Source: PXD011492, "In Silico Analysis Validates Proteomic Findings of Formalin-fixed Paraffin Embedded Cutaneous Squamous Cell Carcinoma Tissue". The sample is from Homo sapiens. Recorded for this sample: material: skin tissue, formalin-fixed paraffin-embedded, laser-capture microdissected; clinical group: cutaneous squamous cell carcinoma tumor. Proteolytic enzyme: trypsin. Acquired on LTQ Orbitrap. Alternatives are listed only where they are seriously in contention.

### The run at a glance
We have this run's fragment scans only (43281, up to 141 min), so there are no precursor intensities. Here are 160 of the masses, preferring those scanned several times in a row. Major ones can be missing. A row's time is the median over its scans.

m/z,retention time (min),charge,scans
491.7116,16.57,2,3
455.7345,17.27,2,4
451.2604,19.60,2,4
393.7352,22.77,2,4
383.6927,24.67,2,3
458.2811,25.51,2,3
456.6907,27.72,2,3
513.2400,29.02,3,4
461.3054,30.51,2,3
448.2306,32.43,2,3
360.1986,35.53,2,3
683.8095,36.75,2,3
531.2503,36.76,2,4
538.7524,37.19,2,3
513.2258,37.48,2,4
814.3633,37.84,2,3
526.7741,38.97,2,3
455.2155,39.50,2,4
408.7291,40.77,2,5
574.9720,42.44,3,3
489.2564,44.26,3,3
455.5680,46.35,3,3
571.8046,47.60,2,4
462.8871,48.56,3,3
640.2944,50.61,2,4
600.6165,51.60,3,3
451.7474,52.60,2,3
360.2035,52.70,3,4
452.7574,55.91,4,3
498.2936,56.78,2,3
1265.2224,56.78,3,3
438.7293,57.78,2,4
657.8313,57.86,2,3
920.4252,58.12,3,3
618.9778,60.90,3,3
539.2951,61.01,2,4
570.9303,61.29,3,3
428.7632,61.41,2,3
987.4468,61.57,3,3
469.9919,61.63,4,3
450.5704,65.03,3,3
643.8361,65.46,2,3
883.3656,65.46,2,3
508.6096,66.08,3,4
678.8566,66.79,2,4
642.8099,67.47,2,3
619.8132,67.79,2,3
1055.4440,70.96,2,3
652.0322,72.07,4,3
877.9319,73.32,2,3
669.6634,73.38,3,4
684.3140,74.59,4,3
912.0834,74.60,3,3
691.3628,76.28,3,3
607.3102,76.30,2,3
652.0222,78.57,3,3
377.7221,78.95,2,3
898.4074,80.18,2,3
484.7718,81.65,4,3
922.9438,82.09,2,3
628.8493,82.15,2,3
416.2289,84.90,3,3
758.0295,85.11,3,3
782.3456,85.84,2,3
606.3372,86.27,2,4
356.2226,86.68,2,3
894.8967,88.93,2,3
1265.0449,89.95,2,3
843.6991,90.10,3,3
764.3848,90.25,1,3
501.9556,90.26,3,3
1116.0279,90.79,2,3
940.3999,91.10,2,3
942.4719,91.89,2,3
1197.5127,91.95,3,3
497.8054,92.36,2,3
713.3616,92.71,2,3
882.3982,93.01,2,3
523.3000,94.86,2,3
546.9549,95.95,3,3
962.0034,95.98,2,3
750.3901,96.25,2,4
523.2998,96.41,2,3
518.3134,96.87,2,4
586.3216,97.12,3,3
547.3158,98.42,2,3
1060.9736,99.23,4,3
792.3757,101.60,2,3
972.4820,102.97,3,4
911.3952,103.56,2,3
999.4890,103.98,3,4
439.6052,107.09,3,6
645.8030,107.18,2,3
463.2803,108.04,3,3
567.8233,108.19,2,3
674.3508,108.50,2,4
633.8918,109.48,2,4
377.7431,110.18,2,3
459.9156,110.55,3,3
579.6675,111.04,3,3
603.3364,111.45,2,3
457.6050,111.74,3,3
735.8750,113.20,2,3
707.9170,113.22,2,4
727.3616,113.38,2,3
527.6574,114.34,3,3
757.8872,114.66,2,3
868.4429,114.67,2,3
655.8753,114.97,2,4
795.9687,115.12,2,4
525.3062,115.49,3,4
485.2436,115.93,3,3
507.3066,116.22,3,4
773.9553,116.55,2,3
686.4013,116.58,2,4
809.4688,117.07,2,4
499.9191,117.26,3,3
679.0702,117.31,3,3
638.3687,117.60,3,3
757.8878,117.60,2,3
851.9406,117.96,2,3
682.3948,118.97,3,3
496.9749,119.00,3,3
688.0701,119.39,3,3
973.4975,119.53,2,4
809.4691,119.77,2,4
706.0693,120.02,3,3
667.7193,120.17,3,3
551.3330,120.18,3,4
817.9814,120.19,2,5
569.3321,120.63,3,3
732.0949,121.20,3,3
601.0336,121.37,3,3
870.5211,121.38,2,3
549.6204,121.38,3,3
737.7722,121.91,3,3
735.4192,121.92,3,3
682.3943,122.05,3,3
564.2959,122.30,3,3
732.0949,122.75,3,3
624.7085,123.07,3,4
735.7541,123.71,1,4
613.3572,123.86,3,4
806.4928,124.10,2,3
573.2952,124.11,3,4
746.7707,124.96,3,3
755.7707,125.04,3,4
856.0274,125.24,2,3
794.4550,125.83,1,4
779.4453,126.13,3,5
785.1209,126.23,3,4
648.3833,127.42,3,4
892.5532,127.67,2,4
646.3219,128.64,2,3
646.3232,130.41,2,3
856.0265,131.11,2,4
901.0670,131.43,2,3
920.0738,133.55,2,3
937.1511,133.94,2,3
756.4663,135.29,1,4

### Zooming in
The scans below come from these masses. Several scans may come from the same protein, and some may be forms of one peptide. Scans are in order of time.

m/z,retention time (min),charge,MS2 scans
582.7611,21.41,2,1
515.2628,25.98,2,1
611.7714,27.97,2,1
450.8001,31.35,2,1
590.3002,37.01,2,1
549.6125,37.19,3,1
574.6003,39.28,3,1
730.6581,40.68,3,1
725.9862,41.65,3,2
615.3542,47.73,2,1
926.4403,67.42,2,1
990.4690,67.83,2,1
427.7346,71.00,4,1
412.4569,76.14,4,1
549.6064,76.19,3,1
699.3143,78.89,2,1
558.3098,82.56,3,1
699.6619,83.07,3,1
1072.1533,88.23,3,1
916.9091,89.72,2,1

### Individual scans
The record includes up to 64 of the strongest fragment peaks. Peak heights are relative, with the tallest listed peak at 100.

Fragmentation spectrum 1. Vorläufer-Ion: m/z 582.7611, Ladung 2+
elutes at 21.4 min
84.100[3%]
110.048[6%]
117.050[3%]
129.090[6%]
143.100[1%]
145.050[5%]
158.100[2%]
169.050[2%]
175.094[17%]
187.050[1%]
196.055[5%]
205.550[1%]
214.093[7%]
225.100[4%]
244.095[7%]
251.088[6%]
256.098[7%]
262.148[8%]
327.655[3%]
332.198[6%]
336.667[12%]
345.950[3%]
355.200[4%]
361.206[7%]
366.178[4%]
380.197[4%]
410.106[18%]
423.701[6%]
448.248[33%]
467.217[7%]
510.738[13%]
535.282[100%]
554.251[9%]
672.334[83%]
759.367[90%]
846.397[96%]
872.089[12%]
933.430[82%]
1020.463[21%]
Putative IDs:
* GSSSSSHSSSVR	0.99
Source protein: Collagen alpha-1(XVII) chain (COL17A1, Q9UMD9)
Explained peaks:
448.248,y4
535.282,y5
672.334,y6
336.667,y6(2+)
759.367,y7
846.397,y8
423.701,y8(2+)
933.430,y9
467.217,y9(2+)
1020.463,y10
510.738,y10(2+)
554.251,y11(2+)

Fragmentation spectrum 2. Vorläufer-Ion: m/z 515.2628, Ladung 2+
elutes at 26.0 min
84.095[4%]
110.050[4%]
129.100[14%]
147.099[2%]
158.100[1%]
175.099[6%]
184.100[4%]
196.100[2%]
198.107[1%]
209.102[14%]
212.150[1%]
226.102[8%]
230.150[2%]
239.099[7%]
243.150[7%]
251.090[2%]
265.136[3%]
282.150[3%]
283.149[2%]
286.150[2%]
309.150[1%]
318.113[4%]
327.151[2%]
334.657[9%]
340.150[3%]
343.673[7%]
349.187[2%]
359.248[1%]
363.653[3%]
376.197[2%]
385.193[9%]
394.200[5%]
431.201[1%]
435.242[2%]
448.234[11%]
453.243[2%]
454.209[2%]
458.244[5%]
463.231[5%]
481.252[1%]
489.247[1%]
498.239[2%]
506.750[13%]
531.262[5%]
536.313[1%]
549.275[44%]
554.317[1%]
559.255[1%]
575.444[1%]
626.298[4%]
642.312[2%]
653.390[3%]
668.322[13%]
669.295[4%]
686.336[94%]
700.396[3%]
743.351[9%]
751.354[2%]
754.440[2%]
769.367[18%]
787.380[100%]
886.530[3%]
Putative IDs:
* NKTHTLC[Carbamidomethyl]R	0.98
Source protein: Large ribosomal subunit protein eL37 (RPL37, P61927)
Explained peaks:
448.234,y3
549.275,y4
686.336,y5
343.673,y5(2+)
787.380,y6
394.200,y6(2+)
458.244,y7(2+)
243.150,b2
481.252,b4
431.201,y3-NH3
531.262,y4-H2O
668.322,y5-H2O
769.367,y6-H2O
385.193,y6-H2O(2+)
506.750,parent-NH3(2+)
230.150,internal KT
453.243,internal THTL

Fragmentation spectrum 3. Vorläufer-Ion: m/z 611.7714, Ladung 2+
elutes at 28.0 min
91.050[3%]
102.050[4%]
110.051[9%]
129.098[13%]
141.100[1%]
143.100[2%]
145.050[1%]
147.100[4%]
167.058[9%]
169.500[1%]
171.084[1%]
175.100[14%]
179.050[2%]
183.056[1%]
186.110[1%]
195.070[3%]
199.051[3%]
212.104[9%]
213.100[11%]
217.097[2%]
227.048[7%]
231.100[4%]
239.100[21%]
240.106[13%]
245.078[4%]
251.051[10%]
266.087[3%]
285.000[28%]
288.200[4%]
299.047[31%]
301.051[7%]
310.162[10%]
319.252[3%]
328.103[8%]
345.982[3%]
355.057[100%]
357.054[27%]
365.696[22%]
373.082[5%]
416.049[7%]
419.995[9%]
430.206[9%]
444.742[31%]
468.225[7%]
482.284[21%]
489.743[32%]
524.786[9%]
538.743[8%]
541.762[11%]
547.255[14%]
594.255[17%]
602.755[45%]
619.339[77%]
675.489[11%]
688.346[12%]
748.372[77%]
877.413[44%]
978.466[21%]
Putative IDs:
* EDTEEHH[Carbamidomethyl]LR	0.75
Source protein: Heterogeneous nuclear ribonucleoproteins A2/B1 (HNRNPA2B1, P22626) (or a close relative), if the peptide is right
Explained peaks:
288.200,y2
482.284,y3
619.339,y4
748.372,y5
877.413,y6
978.466,y7
489.743,y7(2+)
547.255,y8(2+)
245.078,b2
365.696,y5-H2O(2+)
430.206,y6-H2O(2+)
538.743,y8-NH3(2+)
602.755,parent-H2O(2+)

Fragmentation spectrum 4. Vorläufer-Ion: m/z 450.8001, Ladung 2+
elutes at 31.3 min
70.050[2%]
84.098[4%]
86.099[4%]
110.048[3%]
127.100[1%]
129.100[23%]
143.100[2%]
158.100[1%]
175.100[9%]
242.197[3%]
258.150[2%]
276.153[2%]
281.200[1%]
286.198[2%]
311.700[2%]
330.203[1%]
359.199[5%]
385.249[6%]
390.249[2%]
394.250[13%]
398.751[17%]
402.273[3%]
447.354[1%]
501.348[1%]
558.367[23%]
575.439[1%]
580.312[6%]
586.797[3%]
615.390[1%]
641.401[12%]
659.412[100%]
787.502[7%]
Putative IDs:
* IKTGVVKR	0.90
Source protein: Tubulin-specific chaperone A (TBCA, O75347)
Explained peaks:
501.348,y4
558.367,y5
659.412,y6
787.502,y7
385.249,y3-NH3
641.401,y6-H2O
86.099,immonium L/I

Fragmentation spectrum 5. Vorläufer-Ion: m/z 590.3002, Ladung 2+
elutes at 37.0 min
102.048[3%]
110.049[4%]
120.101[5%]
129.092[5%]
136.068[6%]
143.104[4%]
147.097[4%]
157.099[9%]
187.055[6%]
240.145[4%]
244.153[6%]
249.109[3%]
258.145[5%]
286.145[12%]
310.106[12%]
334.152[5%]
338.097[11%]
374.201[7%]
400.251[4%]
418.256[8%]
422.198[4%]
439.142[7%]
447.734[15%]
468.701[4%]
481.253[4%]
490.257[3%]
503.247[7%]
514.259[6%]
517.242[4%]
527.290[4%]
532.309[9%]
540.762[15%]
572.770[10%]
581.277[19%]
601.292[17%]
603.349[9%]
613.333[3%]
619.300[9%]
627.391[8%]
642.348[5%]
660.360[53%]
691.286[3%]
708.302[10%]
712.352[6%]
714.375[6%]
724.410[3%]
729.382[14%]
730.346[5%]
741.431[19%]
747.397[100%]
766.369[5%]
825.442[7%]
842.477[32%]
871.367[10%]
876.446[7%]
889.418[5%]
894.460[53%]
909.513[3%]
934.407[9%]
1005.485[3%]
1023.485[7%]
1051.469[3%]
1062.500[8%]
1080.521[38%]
Putative IDs:
* VGEFSGANK[Methyl]EK	0.85
Source protein: Thioredoxin (TXN, P10599)
Explained peaks:
418.256,y3
532.309,y4
603.349,y5
660.360,y6
747.397,y7
374.201,y7(2+)
894.460,y8
447.734,y8(2+)
1023.485,y9
1080.521,y10
540.762,y10(2+)
157.099,b2
286.145,b3
517.242,b10(2+)
400.251,y3-H2O
642.348,y6-H2O
729.382,y7-H2O
876.446,y8-H2O
1005.485,y9-H2O
503.247,y9-H2O(2+)
1062.500,y10-H2O
258.145,a3

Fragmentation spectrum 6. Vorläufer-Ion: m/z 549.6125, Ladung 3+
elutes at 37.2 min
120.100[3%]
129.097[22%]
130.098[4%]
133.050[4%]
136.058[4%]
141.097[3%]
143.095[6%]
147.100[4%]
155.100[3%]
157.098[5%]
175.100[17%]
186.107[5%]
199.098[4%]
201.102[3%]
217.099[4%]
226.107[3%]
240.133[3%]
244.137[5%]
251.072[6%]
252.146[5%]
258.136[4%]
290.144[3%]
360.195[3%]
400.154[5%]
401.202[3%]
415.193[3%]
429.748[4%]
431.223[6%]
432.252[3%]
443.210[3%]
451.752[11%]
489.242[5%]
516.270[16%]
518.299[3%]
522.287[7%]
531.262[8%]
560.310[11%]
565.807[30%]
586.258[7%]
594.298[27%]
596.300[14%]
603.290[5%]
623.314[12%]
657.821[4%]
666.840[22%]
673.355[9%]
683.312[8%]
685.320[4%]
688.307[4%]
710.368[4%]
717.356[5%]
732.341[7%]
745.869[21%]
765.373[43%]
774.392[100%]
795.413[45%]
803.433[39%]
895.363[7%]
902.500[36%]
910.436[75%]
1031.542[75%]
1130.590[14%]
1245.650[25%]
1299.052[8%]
Putative IDs:
* VGGTSDVEVNEKK[Methyl]DR	0.80
* VGGTSDVEVNEK[Methyl]KDR	0.05
Source protein: 60 kDa heat shock protein, mitochondrial (HSPD1, P10809)
Explained peaks, assuming the first:
290.144,y2
432.252,y3
803.433,y6
902.500,y7
451.752,y7(2+)
1031.542,y8
516.270,y8(2+)
1130.590,y9
565.807,y9(2+)
1245.650,y10
623.314,y10(2+)
666.840,y11(2+)
717.356,y12(2+)
745.869,y13(2+)
774.392,y14(2+)
157.098,b2
657.821,y11-H2O(2+)
765.373,y14-H2O(2+)
443.210,internal DVEV

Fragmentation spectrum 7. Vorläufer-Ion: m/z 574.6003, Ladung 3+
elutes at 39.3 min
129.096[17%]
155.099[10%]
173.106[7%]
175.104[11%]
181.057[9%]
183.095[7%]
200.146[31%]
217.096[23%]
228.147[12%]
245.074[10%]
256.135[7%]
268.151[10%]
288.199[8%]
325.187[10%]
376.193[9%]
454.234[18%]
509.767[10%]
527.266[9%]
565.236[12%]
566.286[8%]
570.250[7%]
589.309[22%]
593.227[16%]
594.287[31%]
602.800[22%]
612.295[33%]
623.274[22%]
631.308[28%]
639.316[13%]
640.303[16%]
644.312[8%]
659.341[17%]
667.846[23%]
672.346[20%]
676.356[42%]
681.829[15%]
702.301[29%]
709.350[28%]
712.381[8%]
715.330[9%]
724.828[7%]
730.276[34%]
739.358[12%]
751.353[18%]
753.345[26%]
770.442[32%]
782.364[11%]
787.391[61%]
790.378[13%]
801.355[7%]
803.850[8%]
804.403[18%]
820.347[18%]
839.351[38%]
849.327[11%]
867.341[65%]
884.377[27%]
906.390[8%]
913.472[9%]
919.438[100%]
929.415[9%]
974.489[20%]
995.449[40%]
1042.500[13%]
Putative IDs:
* DEGPGHHHKPGLGEGTP	0.85
Source protein: Protein S100-A9 (S100A9, P06702)
Explained peaks:
739.358,y15(2+)
245.074,b2
593.227,b6
730.276,b7
867.341,b8
995.449,b9
724.828,b14(2+)
753.345,b15(2+)
803.850,b16(2+)
612.295,y7-H2O
709.350,y8-H2O
974.489,y10-H2O
849.327,b8-H2O
623.274,b12-NH3(2+)
839.351,a8

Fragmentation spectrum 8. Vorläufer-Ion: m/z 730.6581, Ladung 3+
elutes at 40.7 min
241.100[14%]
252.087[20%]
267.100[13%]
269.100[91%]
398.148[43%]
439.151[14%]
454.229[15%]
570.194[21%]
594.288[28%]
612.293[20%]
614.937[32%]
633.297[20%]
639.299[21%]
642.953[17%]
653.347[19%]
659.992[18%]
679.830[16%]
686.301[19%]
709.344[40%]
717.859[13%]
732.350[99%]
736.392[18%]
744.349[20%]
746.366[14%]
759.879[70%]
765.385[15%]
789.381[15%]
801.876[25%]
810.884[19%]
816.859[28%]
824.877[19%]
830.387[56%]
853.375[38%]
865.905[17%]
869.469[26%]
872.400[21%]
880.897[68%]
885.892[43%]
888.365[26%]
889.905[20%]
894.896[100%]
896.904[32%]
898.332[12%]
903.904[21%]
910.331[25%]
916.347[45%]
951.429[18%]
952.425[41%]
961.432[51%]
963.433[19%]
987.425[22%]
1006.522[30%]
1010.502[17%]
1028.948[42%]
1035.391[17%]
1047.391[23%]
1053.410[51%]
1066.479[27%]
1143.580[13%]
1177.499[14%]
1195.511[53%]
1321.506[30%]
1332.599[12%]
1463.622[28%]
Putative IDs:
* MHEGDEGPGHHHK[Methyl]PGLGEGTP	0.85
Source protein: Protein S100-A9 (S100A9, P06702)
Explained peaks:
869.469,y9
1006.522,y10
1143.580,y11
717.859,y14(2+)
746.366,y15(2+)
810.884,y16(2+)
896.904,y18(2+)
961.432,y19(2+)
269.100,b2
398.148,b3
570.194,b5
910.331,b9
1047.391,b10
1321.506,b12
1463.622,b13
865.905,b16(2+)
987.425,b19(2+)
612.293,y7-H2O
709.344,y8-H2O
801.876,y16-H2O(2+)
952.425,y19-H2O(2+)
885.892,b17-NH3(2+)
1028.948,b20-H2O(2+)
439.151,internal HEGD
454.229,internal PGLGE

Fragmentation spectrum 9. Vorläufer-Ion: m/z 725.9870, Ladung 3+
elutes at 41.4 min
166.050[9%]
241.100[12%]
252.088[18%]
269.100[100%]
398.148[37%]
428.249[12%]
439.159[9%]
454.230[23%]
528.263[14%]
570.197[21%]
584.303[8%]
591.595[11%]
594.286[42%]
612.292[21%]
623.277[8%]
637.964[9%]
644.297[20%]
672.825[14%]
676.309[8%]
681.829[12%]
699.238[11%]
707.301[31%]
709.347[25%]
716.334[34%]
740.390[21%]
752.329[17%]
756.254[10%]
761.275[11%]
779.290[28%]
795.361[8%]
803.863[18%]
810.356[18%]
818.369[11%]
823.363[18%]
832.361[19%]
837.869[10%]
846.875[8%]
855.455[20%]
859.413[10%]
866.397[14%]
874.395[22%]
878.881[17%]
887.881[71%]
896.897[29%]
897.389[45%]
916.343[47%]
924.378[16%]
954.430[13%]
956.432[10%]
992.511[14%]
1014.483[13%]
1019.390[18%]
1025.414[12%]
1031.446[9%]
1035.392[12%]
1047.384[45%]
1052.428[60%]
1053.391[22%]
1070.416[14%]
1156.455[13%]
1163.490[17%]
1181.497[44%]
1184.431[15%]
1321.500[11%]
Against scan 8, the neutral mass is about 14.01 Da lighter. The peaks in common include that scan's b2, b3, b5, b10 and b12. Moved by the same mass, divided by the ion's charge: that scan's y9 to 855.455, y10 to 992.511, y19(2+) to 954.430.
Putative IDs:
* MHEGDEGPGHHHKPGLGEGTP	0.90
Source protein: Protein S100-A9 (S100A9, P06702)
Explained peaks:
855.455,y9
992.511,y10
954.430,y19(2+)
269.100,b2
398.148,b3
570.197,b5
699.238,b6
756.254,b7
1047.384,b10
1184.431,b11
1321.500,b12
612.292,y7-H2O
709.347,y8-H2O
795.361,y16-NH3(2+)
878.881,b17-NH3(2+)
1019.390,a10
1156.455,a11
454.230,internal PGLGE

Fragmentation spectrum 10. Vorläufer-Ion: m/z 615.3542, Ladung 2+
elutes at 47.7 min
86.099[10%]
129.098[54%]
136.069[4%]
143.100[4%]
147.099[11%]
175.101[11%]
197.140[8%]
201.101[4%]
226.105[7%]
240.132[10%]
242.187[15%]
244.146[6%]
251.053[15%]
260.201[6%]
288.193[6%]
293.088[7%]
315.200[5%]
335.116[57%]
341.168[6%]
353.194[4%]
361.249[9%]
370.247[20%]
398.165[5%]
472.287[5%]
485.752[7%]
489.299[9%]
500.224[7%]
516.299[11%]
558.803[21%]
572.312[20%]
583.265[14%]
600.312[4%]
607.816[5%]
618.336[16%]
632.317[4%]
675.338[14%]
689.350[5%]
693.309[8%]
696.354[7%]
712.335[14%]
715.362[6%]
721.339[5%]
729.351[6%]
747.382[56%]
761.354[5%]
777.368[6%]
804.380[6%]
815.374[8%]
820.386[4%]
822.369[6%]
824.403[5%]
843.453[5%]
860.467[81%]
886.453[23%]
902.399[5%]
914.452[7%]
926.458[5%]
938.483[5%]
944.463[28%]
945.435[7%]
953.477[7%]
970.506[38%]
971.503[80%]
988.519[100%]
Putative IDs:
* LKQIEEQTIK	0.99
Source protein: Radixin (RDX, P35241)
Explained peaks:
260.201,y2
361.249,y3
489.299,y4
618.336,y5
747.382,y6
860.467,y7
988.519,y8
558.803,y9(2+)
242.187,b2
370.247,b3
970.506,b8
485.752,b8(2+)
843.453,y7-NH3
971.503,y8-NH3
953.477,b8-NH3
86.099,immonium L/I

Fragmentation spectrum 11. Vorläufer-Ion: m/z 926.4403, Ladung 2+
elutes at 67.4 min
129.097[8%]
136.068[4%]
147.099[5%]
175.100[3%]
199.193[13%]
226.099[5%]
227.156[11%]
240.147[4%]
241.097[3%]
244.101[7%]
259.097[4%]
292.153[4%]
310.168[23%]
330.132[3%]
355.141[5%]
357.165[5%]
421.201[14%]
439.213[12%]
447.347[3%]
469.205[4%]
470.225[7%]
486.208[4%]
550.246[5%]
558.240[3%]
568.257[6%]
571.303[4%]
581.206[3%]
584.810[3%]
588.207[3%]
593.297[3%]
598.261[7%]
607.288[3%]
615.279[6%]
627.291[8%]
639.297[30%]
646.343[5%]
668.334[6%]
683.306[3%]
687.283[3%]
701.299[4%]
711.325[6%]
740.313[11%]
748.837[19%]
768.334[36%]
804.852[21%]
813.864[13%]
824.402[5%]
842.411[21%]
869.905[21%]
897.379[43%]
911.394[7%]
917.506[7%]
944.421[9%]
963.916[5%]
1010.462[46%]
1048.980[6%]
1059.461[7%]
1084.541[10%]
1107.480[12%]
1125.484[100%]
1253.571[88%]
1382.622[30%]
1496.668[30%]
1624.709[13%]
Putative IDs:
* ILENEKDLEEAEEYK	0.99
Source protein: Tubulin-specific chaperone A (TBCA, O75347)
Explained peaks:
439.213,y3
568.257,y4
639.297,y5
768.334,y6
897.379,y7
1010.462,y8
1125.484,y9
1253.571,y10
627.291,y10(2+)
1382.622,y11
1496.668,y12
748.837,y12(2+)
869.905,y14(2+)
842.411,b7
1084.541,b9
607.288,b10(2+)
421.201,y3-H2O
550.246,y4-H2O
1107.480,y9-H2O
683.306,y11-NH3(2+)
740.313,y12-NH3(2+)
804.852,y13-NH3(2+)
824.402,b7-H2O

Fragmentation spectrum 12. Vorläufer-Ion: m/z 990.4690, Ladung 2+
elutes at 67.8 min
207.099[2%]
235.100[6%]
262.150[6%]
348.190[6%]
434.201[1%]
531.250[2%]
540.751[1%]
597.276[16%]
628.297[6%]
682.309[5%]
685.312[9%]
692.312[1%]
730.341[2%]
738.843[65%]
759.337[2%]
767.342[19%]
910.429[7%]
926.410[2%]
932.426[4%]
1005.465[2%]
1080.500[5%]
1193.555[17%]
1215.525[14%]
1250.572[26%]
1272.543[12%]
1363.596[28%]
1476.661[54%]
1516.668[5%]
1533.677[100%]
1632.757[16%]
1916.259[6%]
Putative IDs:
* SFIVGP[Oxidation]P[Oxidation]GP[Oxidation]P[Oxidation]GPQGPPGDSR	0.75
Source protein: Collagen alpha-1(XVII) chain (COL17A1, Q9UMD9), if the peptide is right
Explained peaks:
262.150,y2
434.201,y4
531.250,y5
628.297,y6
685.312,y7
910.429,y9
1080.500,y11
540.751,y11(2+)
1193.555,y12
597.276,y12(2+)
1250.572,y13
1363.596,y14
682.309,y14(2+)
1476.661,y15
738.843,y15(2+)
1533.677,y16
767.342,y16(2+)
1632.757,y17
348.190,b3
1516.668,y16-NH3

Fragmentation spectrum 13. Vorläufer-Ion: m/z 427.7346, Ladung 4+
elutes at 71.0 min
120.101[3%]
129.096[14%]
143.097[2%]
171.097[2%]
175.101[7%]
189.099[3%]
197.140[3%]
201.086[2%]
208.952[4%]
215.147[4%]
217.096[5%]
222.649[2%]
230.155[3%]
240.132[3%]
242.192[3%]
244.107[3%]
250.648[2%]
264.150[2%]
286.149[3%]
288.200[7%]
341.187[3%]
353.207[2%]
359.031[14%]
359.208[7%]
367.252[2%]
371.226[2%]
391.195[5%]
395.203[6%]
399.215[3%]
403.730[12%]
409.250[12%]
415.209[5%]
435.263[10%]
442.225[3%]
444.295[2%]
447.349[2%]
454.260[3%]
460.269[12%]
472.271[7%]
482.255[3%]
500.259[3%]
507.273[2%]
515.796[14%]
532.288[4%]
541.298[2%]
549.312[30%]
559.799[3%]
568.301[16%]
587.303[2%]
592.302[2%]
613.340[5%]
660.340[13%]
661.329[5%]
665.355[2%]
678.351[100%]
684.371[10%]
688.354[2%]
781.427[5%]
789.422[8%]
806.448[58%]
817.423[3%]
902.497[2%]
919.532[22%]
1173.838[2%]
Putative IDs:
* TKELTSELKENFIR	0.99
Source protein: Neutrophil gelatinase-associated lipocalin (LCN2, P80188)
Explained peaks:
288.200,y2
435.263,y3
549.312,y4
678.351,y5
806.448,y6
403.730,y6(2+)
919.532,y7
460.269,y7(2+)
568.301,y9(2+)
472.271,b4
395.203,b7(2+)
902.497,b8
515.796,b9(2+)
532.288,y4-NH3
660.340,y5-H2O
661.329,y5-NH3
789.422,y6-NH3
559.799,y9-NH3(2+)
341.187,b3-H2O
171.097,b3-H2O(2+)
454.260,b4-H2O
507.273,b9-NH3(2+)
371.226,internal KEL

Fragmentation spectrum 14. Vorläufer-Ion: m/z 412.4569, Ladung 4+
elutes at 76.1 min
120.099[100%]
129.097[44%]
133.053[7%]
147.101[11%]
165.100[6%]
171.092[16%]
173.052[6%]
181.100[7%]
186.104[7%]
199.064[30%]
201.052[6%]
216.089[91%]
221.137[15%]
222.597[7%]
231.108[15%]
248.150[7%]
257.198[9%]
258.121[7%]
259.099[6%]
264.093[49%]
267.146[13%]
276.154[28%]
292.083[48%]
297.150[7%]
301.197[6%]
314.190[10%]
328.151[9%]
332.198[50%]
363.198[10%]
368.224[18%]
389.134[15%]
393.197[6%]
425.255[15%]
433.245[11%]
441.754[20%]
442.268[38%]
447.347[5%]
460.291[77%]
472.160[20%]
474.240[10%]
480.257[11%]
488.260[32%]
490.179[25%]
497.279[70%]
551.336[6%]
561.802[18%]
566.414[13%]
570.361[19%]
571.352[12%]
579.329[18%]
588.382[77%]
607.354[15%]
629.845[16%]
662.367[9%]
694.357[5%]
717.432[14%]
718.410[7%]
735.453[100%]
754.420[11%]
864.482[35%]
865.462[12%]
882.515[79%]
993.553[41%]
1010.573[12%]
Putative IDs:
* C[Carbamidomethyl]MPTFQFFKKGQK	0.99
Source protein: Thioredoxin (TXN, P10599)
Explained peaks:
332.198,y3
460.291,y4
588.382,y5
735.453,y6
368.224,y6(2+)
882.515,y7
1010.573,y8
579.329,y9(2+)
629.845,y10(2+)
292.083,b2
389.134,b3
490.179,b4
571.352,y5-NH3
433.245,y7-NH3(2+)
993.553,y8-NH3
497.279,y8-NH3(2+)
472.160,b4-H2O
257.198,internal KK
551.336,internal FFKK

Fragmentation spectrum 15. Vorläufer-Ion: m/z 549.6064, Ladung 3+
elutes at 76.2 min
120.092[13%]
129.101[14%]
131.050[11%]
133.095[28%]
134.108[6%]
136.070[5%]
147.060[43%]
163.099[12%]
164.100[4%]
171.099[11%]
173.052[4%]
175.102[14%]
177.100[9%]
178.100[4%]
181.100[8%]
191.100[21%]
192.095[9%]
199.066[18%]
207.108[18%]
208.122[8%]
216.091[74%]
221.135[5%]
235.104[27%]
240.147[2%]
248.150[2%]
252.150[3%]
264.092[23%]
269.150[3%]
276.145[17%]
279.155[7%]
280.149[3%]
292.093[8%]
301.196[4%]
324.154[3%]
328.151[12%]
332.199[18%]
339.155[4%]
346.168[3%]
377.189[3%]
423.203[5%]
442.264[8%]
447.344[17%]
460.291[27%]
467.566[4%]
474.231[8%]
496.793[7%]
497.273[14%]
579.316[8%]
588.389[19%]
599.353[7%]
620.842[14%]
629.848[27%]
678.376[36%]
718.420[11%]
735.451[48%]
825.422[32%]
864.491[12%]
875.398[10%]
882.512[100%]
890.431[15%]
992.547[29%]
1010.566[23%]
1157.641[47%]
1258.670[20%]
Same neutral mass as scan 14, in a different charge state and at about the same time. The peaks in common include scan 14's y3, y4, y5, y6, y7, y8, y9(2+) and y10(2+).
Putative IDs:
* C[Carbamidomethyl]MPTFQFFKKGQK	0.99
Source protein: Thioredoxin (TXN, P10599)
Explained peaks:
332.199,y3
460.291,y4
588.389,y5
735.451,y6
882.512,y7
1010.566,y8
1157.641,y9
579.316,y9(2+)
1258.670,y10
629.848,y10(2+)
678.376,y11(2+)
129.101,y1-H2O
718.420,y6-NH3
497.273,y8-NH3(2+)
620.842,y10-H2O(2+)
423.203,internal FQF
474.231,internal PTFQ

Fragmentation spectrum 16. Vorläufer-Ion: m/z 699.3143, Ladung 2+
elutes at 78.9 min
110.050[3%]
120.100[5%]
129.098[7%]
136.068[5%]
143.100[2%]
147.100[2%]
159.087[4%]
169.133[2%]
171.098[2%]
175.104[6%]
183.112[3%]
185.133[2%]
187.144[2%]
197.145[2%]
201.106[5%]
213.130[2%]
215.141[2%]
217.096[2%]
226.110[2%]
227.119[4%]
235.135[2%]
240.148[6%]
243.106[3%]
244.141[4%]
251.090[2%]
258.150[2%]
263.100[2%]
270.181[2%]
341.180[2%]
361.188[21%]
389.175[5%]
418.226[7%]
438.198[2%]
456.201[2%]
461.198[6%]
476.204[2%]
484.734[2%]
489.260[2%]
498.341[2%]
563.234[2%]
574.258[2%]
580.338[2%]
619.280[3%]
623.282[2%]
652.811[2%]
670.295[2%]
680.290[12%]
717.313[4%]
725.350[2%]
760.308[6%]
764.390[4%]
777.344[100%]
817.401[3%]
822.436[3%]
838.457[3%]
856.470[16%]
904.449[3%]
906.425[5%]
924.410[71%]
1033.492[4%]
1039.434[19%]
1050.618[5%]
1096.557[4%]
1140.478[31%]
Putative IDs:
* GTVTDFPGFDE[Carbamidomethyl]R	0.50
* GTVTDFPGFD[Carbamidomethyl]ER	0.25
Source protein: Annexin A5 (ANXA5, P08758), if the peptide is right
Explained peaks, assuming the first:
476.204,y3
680.290,y5
777.344,y6
389.175,y6(2+)
924.410,y7
1039.434,y8
1140.478,y9
760.308,y6-NH3
341.180,b4-H2O
456.201,b5-H2O
263.100,internal DF
461.198,internal TDFP

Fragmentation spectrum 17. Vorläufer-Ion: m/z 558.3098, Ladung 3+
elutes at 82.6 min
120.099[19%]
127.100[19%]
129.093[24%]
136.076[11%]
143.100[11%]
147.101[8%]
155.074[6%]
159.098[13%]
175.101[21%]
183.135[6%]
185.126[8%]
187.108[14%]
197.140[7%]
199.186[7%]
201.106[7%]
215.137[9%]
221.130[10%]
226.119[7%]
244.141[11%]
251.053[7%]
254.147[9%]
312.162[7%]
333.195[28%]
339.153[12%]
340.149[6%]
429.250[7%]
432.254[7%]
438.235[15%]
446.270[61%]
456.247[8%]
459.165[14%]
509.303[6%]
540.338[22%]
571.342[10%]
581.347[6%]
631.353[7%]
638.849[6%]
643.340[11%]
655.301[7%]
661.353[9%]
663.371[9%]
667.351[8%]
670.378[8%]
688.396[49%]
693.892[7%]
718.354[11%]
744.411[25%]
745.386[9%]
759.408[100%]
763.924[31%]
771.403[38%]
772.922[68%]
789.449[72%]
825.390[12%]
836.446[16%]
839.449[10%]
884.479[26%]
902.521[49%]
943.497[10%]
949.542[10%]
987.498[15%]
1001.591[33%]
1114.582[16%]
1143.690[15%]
Putative IDs:
* GAGTNEK[Methyl]VLTEIIASR	0.85
* GAGTNE[Methyl]KVLTEIIASR	0.05
Source protein: Annexin A5 (ANXA5, P08758)
Explained peaks, assuming the first:
446.270,y4
688.396,y6
789.449,y7
902.521,y8
1001.591,y9
1143.690,y10
693.892,y12(2+)
744.411,y13(2+)
772.922,y14(2+)
771.403,b8
884.479,b9
1114.582,b11
244.141,y2-H2O
429.250,y4-NH3
670.378,y6-H2O
763.924,y14-H2O(2+)
655.301,b7-NH3
185.126,internal IA
215.137,internal LT

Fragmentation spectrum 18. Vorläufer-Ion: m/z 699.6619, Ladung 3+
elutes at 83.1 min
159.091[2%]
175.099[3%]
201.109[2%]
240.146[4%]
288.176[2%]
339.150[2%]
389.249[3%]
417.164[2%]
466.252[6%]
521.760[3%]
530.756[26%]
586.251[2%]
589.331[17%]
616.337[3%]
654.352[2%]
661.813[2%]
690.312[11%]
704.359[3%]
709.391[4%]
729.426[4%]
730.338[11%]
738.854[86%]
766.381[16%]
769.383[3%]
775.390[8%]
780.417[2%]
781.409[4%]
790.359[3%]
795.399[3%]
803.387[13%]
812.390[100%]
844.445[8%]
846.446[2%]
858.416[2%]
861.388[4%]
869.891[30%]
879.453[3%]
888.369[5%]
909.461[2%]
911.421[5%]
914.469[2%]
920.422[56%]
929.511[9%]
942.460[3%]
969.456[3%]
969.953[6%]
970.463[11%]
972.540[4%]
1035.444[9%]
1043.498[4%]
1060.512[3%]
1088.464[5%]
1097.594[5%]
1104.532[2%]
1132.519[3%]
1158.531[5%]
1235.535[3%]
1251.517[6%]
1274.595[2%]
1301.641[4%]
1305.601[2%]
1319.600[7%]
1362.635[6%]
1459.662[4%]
Putative IDs:
* GTVTDFPGFDERADAETLR	0.99
Source protein: Annexin A5 (ANXA5, P08758)
Explained peaks:
389.249,y3
589.331,y5
704.359,y6
775.390,y7
466.252,y8(2+)
738.854,y13(2+)
812.390,y14(2+)
869.891,y15(2+)
920.422,y16(2+)
969.953,y17(2+)
661.813,b12(2+)
790.359,b15(2+)
914.469,y8-NH3
1043.498,y9-NH3
521.760,y9-H2O(2+)
1158.531,y10-NH3
1305.601,y11-NH3
1362.635,y12-NH3
1459.662,y13-NH3
730.338,y13-NH3(2+)
803.387,y14-H2O(2+)
861.388,y15-NH3(2+)
911.421,y16-H2O(2+)
417.164,internal DAET
970.463,y17(2+) M+1
Another precursor seems to contribute: AVTELGRPDAEYWNSQKDILEQAR [z=4] - y5 616.337, y6 729.426, y7 844.445, y8 972.540

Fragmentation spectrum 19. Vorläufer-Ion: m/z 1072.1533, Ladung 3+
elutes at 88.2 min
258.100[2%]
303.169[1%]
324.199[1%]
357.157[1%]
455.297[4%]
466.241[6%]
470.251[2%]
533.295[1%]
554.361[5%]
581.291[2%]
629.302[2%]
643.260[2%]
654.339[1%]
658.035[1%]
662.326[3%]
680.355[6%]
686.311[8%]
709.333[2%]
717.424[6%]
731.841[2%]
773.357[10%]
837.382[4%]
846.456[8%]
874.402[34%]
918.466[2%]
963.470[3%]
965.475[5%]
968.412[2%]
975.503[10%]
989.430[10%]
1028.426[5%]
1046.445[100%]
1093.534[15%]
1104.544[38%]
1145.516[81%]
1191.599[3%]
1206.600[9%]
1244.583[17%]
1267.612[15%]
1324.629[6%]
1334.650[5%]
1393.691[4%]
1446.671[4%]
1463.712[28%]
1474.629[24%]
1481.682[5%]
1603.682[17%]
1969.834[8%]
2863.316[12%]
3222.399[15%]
Putative IDs:
* AIK[Methyl]QVYEEEYGSSLEDDVVGDTSGYYQR	0.85
Source protein: Annexin A5 (ANXA5, P08758)
Explained peaks:
466.241,y3
629.302,y4
686.311,y5
773.357,y6
874.402,y7
989.430,y8
1046.445,y9
1145.516,y10
1244.583,y11
1474.629,y13
1603.682,y14
455.297,b4
554.361,b5
717.424,b6
846.456,b7
975.503,b8
1104.544,b9
1267.612,b10
1324.629,b11
1028.426,y9-H2O
1481.682,b13-NH3

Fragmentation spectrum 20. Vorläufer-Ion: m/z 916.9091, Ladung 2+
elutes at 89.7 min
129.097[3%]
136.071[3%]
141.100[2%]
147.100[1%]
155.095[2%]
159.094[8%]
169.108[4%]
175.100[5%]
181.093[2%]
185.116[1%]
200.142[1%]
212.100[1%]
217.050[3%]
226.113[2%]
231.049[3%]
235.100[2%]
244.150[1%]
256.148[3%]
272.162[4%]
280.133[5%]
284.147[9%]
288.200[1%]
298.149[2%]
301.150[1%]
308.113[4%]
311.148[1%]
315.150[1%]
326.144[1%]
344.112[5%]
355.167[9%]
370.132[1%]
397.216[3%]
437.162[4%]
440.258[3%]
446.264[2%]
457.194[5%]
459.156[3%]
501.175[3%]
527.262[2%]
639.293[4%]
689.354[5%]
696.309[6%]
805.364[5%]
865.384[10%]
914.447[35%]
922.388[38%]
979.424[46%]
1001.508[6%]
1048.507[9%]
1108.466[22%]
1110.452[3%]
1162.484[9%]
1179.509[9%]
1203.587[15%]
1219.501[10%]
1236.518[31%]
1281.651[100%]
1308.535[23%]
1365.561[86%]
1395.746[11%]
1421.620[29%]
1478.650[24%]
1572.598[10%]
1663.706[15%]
Putative IDs:
* APWIEQEGPEYWD[Carbamidomethyl]R	0.50
* APWIEQEGPE[Carbamidomethyl]YWDR	0.15
Source protein: HLA class I histocompatibility antigen, B alpha chain (HLA-B, P01889), if the peptide is right
Explained peaks, assuming the first:
696.309,y4
979.424,y7
1108.466,y8
1236.518,y9
1365.561,y10
1478.650,y11
1219.501,y9-NH3
141.100,a2
159.094,immonium W

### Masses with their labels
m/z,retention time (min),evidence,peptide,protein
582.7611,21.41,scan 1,GSSSSSHSSSVR,COL17A1
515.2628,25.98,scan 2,NKTHTLC[Carbamidomethyl]R,RPL37
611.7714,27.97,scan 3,EDTEEHH[Carbamidomethyl]LR (uncertain),"HNRNPA2B1 (or a close relative), if the peptide is right"
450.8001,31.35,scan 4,IKTGVVKR,TBCA
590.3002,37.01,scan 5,VGEFSGANK[Methyl]EK,TXN
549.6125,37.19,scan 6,VGGTSDVEVNEKK[Methyl]DR (site uncertain),HSPD1
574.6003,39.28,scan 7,DEGPGHHHKPGLGEGTP,S100A9
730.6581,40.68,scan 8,MHEGDEGPGHHHK[Methyl]PGLGEGTP,S100A9
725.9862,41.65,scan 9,MHEGDEGPGHHHKPGLGEGTP,S100A9
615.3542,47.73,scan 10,LKQIEEQTIK,RDX
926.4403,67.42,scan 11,ILENEKDLEEAEEYK,TBCA
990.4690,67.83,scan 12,SFIVGP[Oxidation]P[Oxidation]GP[Oxidation]P[Oxidation]GPQGPPGDSR (uncertain),"COL17A1, if the peptide is right"
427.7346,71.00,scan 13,TKELTSELKENFIR,LCN2
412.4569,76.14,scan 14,C[Carbamidomethyl]MPTFQFFKKGQK,TXN
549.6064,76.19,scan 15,C[Carbamidomethyl]MPTFQFFKKGQK,TXN
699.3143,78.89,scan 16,GTVTDFPGFDE[Carbamidomethyl]R (only a guess),"ANXA5, if the peptide is right"
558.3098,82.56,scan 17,GAGTNEK[Methyl]VLTEIIASR (site uncertain),ANXA5
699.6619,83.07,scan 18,GTVTDFPGFDERADAETLR,ANXA5
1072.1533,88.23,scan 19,AIK[Methyl]QVYEEEYGSSLEDDVVGDTSGYYQR,ANXA5
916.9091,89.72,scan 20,APWIEQEGPEYWD[Carbamidomethyl]R (uncertain),"HLA-B, if the peptide is right"

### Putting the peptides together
- Scans 4 and 11: 2 peptides of Tubulin-specific chaperone A (TBCA, O75347). These scans cover residues 11-18 and 81-95 of its 108 residues.
- Scans 5, 14 and 15: 2 peptides of Thioredoxin (TXN, P10599). These scans cover residues 73-96 of its 105 residues.
- Scans 7, 8 and 9: 2 peptides of Protein S100-A9 (S100A9, P06702). These scans cover residues 94-114 of its 114 residues.
- Scans 17, 18 and 19: 3 peptides of Annexin A5 (ANXA5, P08758). These scans cover residues 7-25, 102-117 and 124-151 of its 320 residues. Scan 16 may belong here too.